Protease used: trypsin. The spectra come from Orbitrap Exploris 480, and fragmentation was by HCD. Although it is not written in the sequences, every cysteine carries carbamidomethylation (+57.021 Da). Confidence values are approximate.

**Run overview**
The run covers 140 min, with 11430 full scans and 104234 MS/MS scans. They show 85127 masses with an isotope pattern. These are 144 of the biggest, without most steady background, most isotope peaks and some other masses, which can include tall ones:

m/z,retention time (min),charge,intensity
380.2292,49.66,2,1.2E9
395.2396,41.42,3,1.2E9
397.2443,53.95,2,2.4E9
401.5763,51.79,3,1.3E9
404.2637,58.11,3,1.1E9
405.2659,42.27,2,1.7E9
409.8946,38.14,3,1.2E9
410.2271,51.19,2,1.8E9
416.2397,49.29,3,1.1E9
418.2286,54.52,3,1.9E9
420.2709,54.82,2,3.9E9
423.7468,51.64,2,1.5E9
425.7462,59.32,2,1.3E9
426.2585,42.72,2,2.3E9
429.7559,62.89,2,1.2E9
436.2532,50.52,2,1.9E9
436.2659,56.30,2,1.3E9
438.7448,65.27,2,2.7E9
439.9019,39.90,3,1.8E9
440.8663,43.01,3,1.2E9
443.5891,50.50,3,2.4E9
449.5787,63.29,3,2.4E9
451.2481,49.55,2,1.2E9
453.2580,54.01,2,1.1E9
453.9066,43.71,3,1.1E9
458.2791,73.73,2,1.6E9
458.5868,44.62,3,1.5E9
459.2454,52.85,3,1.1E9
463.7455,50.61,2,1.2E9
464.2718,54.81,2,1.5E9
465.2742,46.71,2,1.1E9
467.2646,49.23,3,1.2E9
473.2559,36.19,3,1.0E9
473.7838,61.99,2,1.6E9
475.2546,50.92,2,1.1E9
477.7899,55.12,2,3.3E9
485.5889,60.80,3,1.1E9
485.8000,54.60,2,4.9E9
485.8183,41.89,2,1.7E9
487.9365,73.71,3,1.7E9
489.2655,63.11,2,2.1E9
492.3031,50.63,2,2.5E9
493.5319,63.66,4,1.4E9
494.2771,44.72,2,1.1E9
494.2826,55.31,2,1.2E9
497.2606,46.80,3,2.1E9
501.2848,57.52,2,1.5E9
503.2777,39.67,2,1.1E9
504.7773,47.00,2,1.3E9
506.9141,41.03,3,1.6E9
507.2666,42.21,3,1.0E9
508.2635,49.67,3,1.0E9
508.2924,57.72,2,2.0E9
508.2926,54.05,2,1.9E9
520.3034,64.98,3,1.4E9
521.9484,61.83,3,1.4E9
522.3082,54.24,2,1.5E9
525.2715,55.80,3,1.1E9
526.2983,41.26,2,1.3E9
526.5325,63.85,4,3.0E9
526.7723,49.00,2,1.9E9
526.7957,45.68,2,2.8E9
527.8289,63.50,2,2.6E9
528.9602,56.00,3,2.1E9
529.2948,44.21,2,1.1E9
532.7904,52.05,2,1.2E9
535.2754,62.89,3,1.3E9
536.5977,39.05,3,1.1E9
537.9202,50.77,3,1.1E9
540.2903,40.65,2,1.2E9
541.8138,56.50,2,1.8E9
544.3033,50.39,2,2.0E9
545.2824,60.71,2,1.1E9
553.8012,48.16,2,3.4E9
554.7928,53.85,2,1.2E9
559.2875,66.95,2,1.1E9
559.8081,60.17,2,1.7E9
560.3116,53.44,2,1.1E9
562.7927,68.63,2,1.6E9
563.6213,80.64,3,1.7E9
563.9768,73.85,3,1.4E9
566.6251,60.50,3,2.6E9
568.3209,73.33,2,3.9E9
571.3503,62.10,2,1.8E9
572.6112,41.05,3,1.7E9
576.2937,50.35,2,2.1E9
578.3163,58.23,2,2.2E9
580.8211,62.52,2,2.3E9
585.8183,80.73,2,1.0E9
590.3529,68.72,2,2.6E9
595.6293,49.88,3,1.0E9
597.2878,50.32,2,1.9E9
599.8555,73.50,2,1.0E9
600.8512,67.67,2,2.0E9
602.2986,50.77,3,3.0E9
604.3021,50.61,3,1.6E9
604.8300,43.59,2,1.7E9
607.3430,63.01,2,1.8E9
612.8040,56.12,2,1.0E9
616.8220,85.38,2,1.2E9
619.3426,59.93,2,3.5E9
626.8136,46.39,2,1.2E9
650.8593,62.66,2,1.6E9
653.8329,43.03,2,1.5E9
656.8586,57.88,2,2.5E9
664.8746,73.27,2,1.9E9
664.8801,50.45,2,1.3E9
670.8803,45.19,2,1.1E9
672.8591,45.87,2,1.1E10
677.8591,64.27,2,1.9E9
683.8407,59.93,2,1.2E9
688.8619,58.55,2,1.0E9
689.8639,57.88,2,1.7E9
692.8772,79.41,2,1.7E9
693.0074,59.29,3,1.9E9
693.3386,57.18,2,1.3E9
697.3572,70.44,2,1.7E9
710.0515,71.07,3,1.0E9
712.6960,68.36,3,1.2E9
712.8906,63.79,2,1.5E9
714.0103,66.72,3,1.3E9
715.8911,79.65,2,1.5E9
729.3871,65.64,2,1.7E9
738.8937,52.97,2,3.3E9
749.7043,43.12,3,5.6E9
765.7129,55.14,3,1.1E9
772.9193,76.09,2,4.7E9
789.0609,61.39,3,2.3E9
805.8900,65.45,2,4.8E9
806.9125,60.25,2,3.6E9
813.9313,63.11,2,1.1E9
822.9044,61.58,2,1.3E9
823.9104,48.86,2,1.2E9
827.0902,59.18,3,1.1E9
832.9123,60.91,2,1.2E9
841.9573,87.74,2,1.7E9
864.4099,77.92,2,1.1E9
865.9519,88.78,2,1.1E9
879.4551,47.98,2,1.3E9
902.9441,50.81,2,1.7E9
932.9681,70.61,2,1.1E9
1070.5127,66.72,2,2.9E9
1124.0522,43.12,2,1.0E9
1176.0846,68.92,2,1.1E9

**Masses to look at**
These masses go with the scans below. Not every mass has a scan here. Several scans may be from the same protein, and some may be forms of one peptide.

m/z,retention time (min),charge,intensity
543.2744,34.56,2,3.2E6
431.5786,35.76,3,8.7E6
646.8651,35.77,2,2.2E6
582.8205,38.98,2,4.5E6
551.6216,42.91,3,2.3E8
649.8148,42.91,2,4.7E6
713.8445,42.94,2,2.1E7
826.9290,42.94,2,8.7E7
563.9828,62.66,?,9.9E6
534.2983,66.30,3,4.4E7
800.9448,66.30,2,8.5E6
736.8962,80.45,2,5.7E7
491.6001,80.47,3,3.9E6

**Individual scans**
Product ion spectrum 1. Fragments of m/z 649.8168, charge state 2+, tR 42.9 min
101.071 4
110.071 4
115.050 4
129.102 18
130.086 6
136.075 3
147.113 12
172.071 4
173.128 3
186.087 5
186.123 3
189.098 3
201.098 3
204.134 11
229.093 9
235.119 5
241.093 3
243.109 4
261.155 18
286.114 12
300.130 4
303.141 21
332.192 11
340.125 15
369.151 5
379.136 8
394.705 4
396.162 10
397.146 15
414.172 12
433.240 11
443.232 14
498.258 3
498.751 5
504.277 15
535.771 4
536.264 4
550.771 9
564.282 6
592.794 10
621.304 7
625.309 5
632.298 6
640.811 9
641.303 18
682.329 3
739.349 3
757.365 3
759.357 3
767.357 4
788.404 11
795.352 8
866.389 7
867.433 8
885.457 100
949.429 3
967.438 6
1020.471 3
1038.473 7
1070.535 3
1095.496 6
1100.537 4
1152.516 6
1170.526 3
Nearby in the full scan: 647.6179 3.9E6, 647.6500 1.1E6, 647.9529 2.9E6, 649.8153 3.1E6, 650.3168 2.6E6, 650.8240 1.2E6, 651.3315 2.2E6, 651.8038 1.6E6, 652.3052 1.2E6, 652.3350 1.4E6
Match: GGGGGQPHFATAGGK
Estimated confidence: 99%
From: Alanine--tRNA ligase (alaS, A0AAQ0LNU2, Bacteroides intestinalis)
Peak annotations:
101.071	immonium Q
110.071	immonium H
115.050	b2
129.102	y1-H2O
130.086	y1-NH3
147.113	y1
172.071	b3
186.087	int GQ
186.123	y2-H2O
201.098	a4
204.134	y2
229.093	b4
235.119	int PH
243.109	int GGQ
261.155	y3
286.114	b5
300.130	int GGGQ
332.192	y4
394.705	y8++
396.162	b6-H2O
397.146	b6-NH3
414.172	b6
433.240	y5
443.232	y9++
498.258	y10-H2O++
498.751	y10-NH3++
504.277	y6
535.771	y11++
564.282	y12++
592.794	y13++
621.304	y14++
625.309	int PHFATA
640.811	precursor-H2O++
641.303	precursor-NH3++
767.357	a9
788.404	y8
795.352	b9
866.389	b10
885.457	y9
949.429	b11-H2O
967.438	b11
1020.471	b12-H2O
1038.473	b12
1070.535	y11
1095.496	b13
1152.516	b14

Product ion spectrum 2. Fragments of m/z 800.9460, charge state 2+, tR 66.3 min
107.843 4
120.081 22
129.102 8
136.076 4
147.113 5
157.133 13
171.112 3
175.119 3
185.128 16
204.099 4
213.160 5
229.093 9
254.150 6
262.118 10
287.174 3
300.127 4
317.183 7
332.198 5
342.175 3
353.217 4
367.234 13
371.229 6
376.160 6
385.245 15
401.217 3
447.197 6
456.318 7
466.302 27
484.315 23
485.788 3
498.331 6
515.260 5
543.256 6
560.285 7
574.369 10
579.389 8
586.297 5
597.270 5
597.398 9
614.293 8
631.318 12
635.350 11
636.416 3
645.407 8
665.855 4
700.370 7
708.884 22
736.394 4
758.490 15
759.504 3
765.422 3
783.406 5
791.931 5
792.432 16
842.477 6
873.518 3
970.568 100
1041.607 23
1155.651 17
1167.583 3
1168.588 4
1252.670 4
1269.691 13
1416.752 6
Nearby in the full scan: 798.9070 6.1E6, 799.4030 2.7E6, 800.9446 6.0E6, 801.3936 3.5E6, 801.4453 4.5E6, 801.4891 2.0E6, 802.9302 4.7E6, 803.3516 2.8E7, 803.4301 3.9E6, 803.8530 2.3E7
Match: ALFNNAPDLAGTIRK
Estimated confidence: 99%
From: Alanine--tRNA ligase (alaS, A0AAQ0LNU2, Bacteroides intestinalis)
Peak annotations:
120.081	immonium F
129.102	y1-H2O
147.113	y1
157.133	a2
185.128	b2
229.093	int NN
262.118	int FN
332.198	b3
376.160	int FNN
447.197	int FNNA
485.788	y9++
543.256	b5-NH3
560.285	b5
574.369	y5
614.293	b6-NH3
631.318	b6
635.350	y12++
645.407	y6
700.370	y13-NH3++
708.884	y13++
758.490	y7
765.422	y14++
792.432	precursor-NH3++
873.518	y8
970.568	y9
1041.607	y10
1155.651	y11
1167.583	b12-H2O
1168.588	b12-H2O iso1
1252.670	y12-NH3
1269.691	y12
1416.752	y13

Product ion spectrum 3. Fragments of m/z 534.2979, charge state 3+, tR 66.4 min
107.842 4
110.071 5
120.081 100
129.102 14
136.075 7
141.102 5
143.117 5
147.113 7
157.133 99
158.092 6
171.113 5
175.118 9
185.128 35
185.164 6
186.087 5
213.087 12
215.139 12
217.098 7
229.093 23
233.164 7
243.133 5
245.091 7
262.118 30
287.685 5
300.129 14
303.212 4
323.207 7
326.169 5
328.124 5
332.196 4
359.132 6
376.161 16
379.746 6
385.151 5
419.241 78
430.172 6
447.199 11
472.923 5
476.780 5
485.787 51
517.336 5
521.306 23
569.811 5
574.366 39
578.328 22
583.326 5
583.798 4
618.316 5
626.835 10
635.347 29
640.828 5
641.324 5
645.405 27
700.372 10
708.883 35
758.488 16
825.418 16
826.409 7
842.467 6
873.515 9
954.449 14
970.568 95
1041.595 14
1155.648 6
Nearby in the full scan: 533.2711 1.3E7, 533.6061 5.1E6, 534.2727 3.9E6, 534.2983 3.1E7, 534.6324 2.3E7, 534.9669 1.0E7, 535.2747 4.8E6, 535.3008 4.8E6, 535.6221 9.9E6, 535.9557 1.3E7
The same neutral mass as scan 2, at another charge and at about the same time. The peaks in common include that scan's y7, y8, y9, y9++, y10, y11, y12++ and y13++.
Match: ALFNNAPDLAGTIRK
Estimated confidence: 99%
From: Alanine--tRNA ligase (alaS, A0AAQ0LNU2, Bacteroides intestinalis)
Peak annotations:
120.081	immonium F
129.102	y1-H2O
147.113	y1
157.133	a2
158.092	int NA-CO
185.128	b2
186.087	int NA
213.087	int PD
215.139	int TI
229.093	int NN
262.118	int FN
287.685	y5++
300.129	int NNA
303.212	y2
323.207	y6++
326.169	int PDL
332.196	b3
376.161	int FNN
379.746	y7++
447.199	int FNNA
472.923	y13+++
476.780	y9-H2O++
485.787	y9++
521.306	y10++
569.811	y11-NH3++
574.366	y5
578.328	y11++
626.835	y12-NH3++
635.347	y12++
645.405	y6
700.372	y13-NH3++
708.883	y13++
758.488	y7
873.515	y8
970.568	y9
1041.595	y10
1155.648	y11

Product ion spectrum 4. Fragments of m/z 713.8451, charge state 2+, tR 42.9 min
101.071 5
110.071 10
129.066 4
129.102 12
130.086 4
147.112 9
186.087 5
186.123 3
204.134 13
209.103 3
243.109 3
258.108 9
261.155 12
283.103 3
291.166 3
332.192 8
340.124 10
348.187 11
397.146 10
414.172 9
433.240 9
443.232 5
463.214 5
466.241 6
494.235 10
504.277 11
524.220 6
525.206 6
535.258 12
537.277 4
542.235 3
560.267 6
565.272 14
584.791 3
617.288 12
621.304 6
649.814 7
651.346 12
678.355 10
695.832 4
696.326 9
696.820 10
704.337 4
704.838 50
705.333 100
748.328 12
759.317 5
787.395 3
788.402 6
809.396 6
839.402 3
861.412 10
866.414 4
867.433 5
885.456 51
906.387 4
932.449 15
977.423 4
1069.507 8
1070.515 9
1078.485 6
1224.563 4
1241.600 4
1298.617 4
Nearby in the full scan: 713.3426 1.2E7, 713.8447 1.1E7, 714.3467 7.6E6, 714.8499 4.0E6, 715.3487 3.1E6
Compared with scan 1, the neutral mass is about 128.06 Da heavier. Shared peaks include scan 1's y3, y4, y5, y6, y8, y9, y9++ and y14++. Moved by the same mass: that scan's b2 to 243.109 (b3 here), b5 to 414.172 (b6 here), b6 to 542.235 (b7 here).
Match: QGGGGGQPHFATAGGK
Estimated confidence: 99%
From: Alanine--tRNA ligase (alaS, A0AAQ0LNU2, Bacteroides intestinalis)
Peak annotations:
101.071	a1
110.071	immonium H
129.066	int AG
129.102	y1-H2O
130.086	y1-NH3
147.112	y1
186.087	b2
186.123	y2-H2O
204.134	y2
243.109	b3
261.155	y3
283.103	b4-NH3
332.192	y4
340.124	b5-NH3
397.146	b6-NH3
414.172	b6
433.240	y5
443.232	y9++
504.277	y6
524.220	b7-H2O
525.206	b7-NH3
542.235	b7
621.304	y14++
649.814	y15++
651.346	y7
704.838	precursor-H2O++
705.333	precursor-NH3++
759.317	b9-NH3
788.402	y8
885.456	y9
906.387	b10-NH3
977.423	b11-NH3
1224.563	y14-NH3
1241.600	y14
1298.617	y15

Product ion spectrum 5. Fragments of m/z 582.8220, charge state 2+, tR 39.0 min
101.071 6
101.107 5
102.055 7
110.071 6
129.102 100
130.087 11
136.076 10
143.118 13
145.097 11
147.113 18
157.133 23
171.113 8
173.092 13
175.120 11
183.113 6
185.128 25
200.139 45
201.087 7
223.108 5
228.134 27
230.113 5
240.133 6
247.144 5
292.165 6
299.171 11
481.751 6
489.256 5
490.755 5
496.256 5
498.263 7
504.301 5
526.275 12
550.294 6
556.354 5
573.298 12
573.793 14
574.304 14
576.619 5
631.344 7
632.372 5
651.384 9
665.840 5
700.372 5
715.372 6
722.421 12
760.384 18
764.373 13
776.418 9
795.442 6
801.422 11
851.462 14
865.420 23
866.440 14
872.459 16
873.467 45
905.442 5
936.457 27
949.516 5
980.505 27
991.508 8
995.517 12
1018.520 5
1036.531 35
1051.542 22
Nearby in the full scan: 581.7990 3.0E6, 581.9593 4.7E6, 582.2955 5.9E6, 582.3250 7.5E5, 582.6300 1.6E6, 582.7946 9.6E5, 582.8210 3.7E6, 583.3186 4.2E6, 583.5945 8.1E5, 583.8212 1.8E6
Match: KYIEENAGLK
Estimated confidence: 90%
From: Alanine--tRNA ligase (alaS, A0AAQ0LNU2, Bacteroides intestinalis)
Peak annotations:
101.107	a1
102.055	immonium E
129.102	y1-H2O
130.087	y1-NH3
136.076	immonium Y
147.113	y1
292.165	b2
574.304	precursor-NH3++
631.344	y6
760.384	y7
873.467	y8
905.442	b8
1018.520	b9
1036.531	y9
Further peaks fit a co-eluting peptide: NLATSQM[+15.9949]VQR [z=2] - y1 175.120, b2 228.134, b3 299.171, y6 764.373, y7 865.420, y8 936.457

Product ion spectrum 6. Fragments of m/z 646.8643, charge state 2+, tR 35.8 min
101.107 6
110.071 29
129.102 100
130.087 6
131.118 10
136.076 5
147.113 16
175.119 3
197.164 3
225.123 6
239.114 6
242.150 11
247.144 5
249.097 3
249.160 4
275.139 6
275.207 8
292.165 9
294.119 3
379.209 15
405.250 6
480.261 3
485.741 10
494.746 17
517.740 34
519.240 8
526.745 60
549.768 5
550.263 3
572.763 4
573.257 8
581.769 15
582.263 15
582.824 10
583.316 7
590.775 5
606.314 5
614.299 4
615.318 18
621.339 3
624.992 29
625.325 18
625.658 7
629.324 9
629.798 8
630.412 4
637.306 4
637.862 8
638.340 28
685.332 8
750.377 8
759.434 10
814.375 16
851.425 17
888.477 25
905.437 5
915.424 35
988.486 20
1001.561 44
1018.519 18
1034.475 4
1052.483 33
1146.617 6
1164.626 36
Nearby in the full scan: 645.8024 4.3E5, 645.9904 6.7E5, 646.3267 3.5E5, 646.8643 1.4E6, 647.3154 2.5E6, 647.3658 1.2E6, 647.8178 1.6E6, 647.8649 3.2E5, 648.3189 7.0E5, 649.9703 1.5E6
Relative to scan 5, this peptide measures about 128.08 Da heavier. Recurring here: that scan's b2, b8, b9 and y1. Moved by the same mass: scan 5's y6 to 759.434 (y7 here), y7 to 888.477 (y8 here), y8 to 1001.561 (y9 here), y9 to 1164.626 (y10 here).
Match: KYIEENAGLKK
Estimated confidence: 99%
From: Alanine--tRNA ligase (alaS, A0AAQ0LNU2, Bacteroides intestinalis)
Peak annotations:
101.107	a1
129.102	y1-H2O
130.087	y1-NH3
136.076	immonium Y
147.113	y1
275.139	b2-NH3
275.207	y2
292.165	b2
405.250	b3
637.862	precursor-H2O++
759.434	y7
888.477	y8
905.437	b8
1001.561	y9
1018.519	b9
1146.617	b10
1164.626	y10
Further peaks fit a co-eluting peptide: IQHTETVM[+15.9949]YR [z=2] - y1 175.119, b2 242.150, b3 379.209, y5 685.332, y6 814.375, y7 915.424, y8 1052.483

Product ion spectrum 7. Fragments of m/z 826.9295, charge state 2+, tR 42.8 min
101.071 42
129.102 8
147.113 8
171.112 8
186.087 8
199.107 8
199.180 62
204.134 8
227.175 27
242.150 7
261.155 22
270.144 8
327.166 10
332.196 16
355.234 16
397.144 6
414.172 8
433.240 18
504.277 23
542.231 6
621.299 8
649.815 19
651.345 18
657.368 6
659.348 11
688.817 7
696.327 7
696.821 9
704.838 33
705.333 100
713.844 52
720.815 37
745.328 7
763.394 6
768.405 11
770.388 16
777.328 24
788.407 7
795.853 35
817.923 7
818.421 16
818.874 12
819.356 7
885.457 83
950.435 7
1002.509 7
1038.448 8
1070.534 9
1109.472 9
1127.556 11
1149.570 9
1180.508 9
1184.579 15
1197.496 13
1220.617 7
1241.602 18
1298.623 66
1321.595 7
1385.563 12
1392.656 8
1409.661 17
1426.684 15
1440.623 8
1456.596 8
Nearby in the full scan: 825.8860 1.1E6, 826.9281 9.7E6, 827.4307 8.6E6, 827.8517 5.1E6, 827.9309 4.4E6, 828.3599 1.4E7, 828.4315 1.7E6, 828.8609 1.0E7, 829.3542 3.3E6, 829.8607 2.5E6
Against scan 4, the neutral mass is about 226.17 Da heavier. The peaks in common include scan 4's y6, y7, y8, y9, y14, y14++, y15 and y15++. Shifted by that mass: scan 4's b7 to 768.405 (b9 here).
Match: LIQGGGGGQPHFATAGGK
Estimated confidence: 99%
From: Alanine--tRNA ligase (alaS, A0AAQ0LNU2, Bacteroides intestinalis)
Peak annotations:
101.071	immonium Q
129.102	y1-H2O
147.113	y1
186.087	int QG
199.180	a2
204.134	y2
227.175	b2
242.150	int IQ
261.155	y3
332.196	y4
355.234	b3
433.240	y5
504.277	y6
621.299	y14++
649.815	y15++
651.345	y7
704.838	y16-H2O++
705.333	y16-NH3++
713.844	y16++
768.405	b9
770.388	y17++
788.407	y8
817.923	precursor-H2O++
818.421	precursor-NH3++
885.457	y9
1002.509	b11
1070.534	y11
1127.556	y12
1149.570	b12
1184.579	y13
1220.617	b13
1241.602	y14
1298.623	y15
1409.661	y16-NH3
1426.684	y16

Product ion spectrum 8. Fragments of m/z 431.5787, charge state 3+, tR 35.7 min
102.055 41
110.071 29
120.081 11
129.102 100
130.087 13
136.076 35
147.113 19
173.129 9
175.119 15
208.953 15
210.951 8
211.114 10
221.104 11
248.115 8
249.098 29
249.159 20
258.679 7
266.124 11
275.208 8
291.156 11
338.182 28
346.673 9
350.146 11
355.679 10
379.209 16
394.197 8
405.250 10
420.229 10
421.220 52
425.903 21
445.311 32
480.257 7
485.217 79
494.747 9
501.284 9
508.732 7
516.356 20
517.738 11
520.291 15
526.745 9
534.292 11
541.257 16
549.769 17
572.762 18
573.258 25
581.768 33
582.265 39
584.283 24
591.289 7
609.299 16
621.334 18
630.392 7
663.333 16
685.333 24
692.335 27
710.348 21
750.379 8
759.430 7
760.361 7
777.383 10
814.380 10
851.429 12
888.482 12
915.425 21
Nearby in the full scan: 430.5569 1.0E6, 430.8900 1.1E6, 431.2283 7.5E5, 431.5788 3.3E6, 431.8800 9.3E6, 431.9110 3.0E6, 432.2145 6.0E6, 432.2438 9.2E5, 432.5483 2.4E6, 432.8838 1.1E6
The same neutral mass as scan 6, in a different charge state and at about the same time. The peaks in common include that scan's b3, y1, y2, y7 and y8.
Match: KYIEENAGLKK
Estimated confidence: 99%
From: Alanine--tRNA ligase (alaS, A0AAQ0LNU2, Bacteroides intestinalis)
Peak annotations:
102.055	immonium E
129.102	y1-H2O
130.087	y1-NH3
136.076	immonium Y
147.113	y1
258.679	y5++
275.208	y2
405.250	b3
425.903	precursor-NH3+++
445.311	y4
501.284	y9++
516.356	y5
534.292	b4
630.392	y6
663.333	b5
759.430	y7
777.383	b6
888.482	y8
Further peaks fit a co-eluting peptide: IQHTETVM[+15.9949]YR [z=3] - y1 175.119, y2 338.182, b3 379.209, b4 480.257, y3 485.217, y4 584.283, b5 609.299, y5 685.333, b6 710.348, y6 814.380, y7 915.425

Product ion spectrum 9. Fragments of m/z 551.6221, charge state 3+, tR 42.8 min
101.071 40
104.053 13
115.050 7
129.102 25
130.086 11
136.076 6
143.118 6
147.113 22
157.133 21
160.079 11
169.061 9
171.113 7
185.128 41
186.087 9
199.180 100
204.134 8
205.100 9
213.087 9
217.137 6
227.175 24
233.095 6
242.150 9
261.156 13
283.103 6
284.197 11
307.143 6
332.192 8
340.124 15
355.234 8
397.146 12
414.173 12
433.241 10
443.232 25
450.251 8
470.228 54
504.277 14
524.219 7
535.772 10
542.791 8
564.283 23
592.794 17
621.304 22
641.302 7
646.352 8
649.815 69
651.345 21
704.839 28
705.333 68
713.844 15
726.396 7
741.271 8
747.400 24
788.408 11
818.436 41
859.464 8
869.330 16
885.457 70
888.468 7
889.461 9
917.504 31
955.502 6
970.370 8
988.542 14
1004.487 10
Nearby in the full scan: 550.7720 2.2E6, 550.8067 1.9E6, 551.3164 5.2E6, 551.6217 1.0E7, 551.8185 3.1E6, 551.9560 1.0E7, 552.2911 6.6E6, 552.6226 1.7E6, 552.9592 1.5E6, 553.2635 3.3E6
Same neutral mass as scan 7, in a different charge state and at about the same time. Recurring here: that scan's y5, y6, y7, y8, y9, y14++, y15++ and y16++.
Match: LIQGGGGGQPHFATAGGK
Estimated confidence: 99%
From: Alanine--tRNA ligase (alaS, A0AAQ0LNU2, Bacteroides intestinalis)
Peak annotations:
101.071	immonium Q
115.050	int GG
129.102	y1-H2O
130.086	y1-NH3
147.113	y1
186.087	int QG
199.180	a2
204.134	y2
227.175	b2
242.150	int IQ
261.156	y3
332.192	y4
355.234	b3
433.241	y5
443.232	y9++
504.277	y6
535.772	y11++
564.283	y12++
592.794	y13++
621.304	y14++
641.302	y15-NH3++
649.815	y15++
651.345	y7
704.839	y16-H2O++
705.333	y16-NH3++
713.844	y16++
788.408	y8
885.457	y9

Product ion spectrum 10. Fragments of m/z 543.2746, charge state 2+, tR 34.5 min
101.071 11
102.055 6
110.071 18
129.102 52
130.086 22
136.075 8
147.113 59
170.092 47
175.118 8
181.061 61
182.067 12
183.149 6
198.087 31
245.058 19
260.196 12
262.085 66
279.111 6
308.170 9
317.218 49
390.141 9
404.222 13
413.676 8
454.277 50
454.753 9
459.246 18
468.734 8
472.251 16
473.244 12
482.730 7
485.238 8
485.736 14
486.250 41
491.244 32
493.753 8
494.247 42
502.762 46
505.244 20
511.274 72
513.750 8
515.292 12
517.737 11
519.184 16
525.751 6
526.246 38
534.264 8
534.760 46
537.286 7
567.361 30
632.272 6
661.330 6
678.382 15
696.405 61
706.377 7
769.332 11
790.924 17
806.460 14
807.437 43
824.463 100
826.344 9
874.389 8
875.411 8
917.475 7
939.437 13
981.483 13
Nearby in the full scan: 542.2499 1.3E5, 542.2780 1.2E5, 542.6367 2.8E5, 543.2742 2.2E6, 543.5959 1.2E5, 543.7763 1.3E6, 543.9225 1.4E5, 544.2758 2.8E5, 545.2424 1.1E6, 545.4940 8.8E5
Match: NM[+15.9949]QEIHGIK
Estimated confidence: 99%
From: Alanine--tRNA ligase (alaS, A0AAQ0LNU2, Bacteroides intestinalis)
Peak annotations:
101.071	immonium Q
102.055	immonium E
110.071	immonium H
129.102	y1-H2O
130.086	y1-NH3
147.113	y1
198.087	b2-CH4SO
245.058	b2-NH3
260.196	y2
262.085	b2
308.170	int IHG
317.218	y3
390.141	b3
404.222	y7-NH3++
413.676	b7++
454.277	y4
486.250	y8++
511.274	precursor-CH4SO++
519.184	b4
534.264	precursor-H2O++
534.760	precursor-NH3++
567.361	y5
632.272	b5
678.382	y6-H2O
696.405	y6
769.332	b6
806.460	y7-H2O
807.437	y7-NH3
824.463	y7
826.344	b7
939.437	b8

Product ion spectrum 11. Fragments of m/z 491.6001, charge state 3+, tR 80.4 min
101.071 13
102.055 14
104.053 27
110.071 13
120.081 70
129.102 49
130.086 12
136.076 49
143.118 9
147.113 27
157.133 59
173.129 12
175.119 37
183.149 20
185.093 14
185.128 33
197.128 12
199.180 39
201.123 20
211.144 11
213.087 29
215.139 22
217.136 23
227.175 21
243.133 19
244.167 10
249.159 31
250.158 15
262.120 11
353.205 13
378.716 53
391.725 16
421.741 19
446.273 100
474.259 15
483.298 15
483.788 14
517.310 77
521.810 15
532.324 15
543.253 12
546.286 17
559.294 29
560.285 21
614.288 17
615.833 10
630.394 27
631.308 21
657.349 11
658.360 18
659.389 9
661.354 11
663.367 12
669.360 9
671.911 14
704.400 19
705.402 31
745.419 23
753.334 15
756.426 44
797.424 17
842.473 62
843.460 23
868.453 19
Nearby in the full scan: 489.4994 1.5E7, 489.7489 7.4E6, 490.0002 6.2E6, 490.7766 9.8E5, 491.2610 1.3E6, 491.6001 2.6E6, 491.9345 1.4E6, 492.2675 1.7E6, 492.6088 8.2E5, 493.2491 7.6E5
Against scan 3, the neutral mass is about 128.09 Da lighter. Recurring here: scan 3's b2. Shifted by that mass: scan 3's y2 to 175.119 (y1 here), y5 to 446.273 (y4 here), y6 to 517.310 (y5 here), y7 to 630.394 (y6 here), y8 to 745.419 (y7 here).
Match: ALFNNAPDLAGTIR
Estimated confidence: 99%
From: Alanine--tRNA ligase (alaS, A0AAQ0LNU2, Bacteroides intestinalis)
Peak annotations:
120.081	immonium F
157.133	a2
175.119	y1
185.128	b2
421.741	y8++
446.273	y4
517.310	y5
543.253	b5-NH3
560.285	b5
614.288	b6-NH3
630.394	y6
745.419	y7
842.473	y8

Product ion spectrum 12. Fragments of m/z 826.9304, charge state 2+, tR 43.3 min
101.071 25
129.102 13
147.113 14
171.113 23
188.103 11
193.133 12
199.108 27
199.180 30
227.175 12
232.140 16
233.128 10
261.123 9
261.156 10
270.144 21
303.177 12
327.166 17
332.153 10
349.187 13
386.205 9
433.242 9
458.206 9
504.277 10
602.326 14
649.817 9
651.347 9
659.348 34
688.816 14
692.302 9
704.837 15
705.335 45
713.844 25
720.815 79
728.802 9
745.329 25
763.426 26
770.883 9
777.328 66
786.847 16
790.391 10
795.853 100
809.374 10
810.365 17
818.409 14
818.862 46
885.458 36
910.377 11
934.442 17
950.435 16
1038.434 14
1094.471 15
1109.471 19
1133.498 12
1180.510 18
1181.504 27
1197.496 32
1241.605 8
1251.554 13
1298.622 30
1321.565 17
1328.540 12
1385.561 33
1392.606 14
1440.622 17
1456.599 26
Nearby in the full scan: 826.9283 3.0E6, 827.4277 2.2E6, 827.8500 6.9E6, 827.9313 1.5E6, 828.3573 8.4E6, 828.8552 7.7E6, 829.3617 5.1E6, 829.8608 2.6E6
The same neutral mass as scan 9, at another charge and at about the same time. Shared peaks include scan 9's y1, y3, y5, y6, y7, y9, y15++ and y16++.
Match: LIQGGGGGQPHFATAGGK
Estimated confidence: 99%
From: Alanine--tRNA ligase (alaS, A0AAQ0LNU2, Bacteroides intestinalis)
Peak annotations:
101.071	immonium Q
129.102	y1-H2O
147.113	y1
199.180	a2
227.175	b2
261.156	y3
433.242	y5
504.277	y6
649.817	y15++
651.347	y7
704.837	y16-H2O++
705.335	y16-NH3++
713.844	y16++
818.409	precursor-NH3++
885.458	y9
1241.605	y14
1298.622	y15

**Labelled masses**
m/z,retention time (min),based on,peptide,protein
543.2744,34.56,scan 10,NM[+15.9949]QEIHGIK,alaS
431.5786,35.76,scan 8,KYIEENAGLKK,alaS
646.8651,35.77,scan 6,KYIEENAGLKK,alaS
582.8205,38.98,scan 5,KYIEENAGLK,alaS
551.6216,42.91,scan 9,LIQGGGGGQPHFATAGGK,alaS
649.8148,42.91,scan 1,GGGGGQPHFATAGGK,alaS
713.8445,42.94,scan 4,QGGGGGQPHFATAGGK,alaS
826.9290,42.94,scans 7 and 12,LIQGGGGGQPHFATAGGK,alaS
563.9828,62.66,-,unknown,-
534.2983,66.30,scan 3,ALFNNAPDLAGTIRK,alaS
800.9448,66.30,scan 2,ALFNNAPDLAGTIRK,alaS
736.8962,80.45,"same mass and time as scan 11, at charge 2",ALFNNAPDLAGTIR,alaS
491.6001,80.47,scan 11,ALFNNAPDLAGTIR,alaS

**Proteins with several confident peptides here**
- Scans 1, 2, 3, 4, 5, 6, 7, 8, 9, 10, 11 and 12: 8 peptides of Alanine--tRNA ligase (alaS, A0AAQ0LNU2, Bacteroides intestinalis). These scans cover residues 718-742, 762-770 and 837-854 of its 872 residues.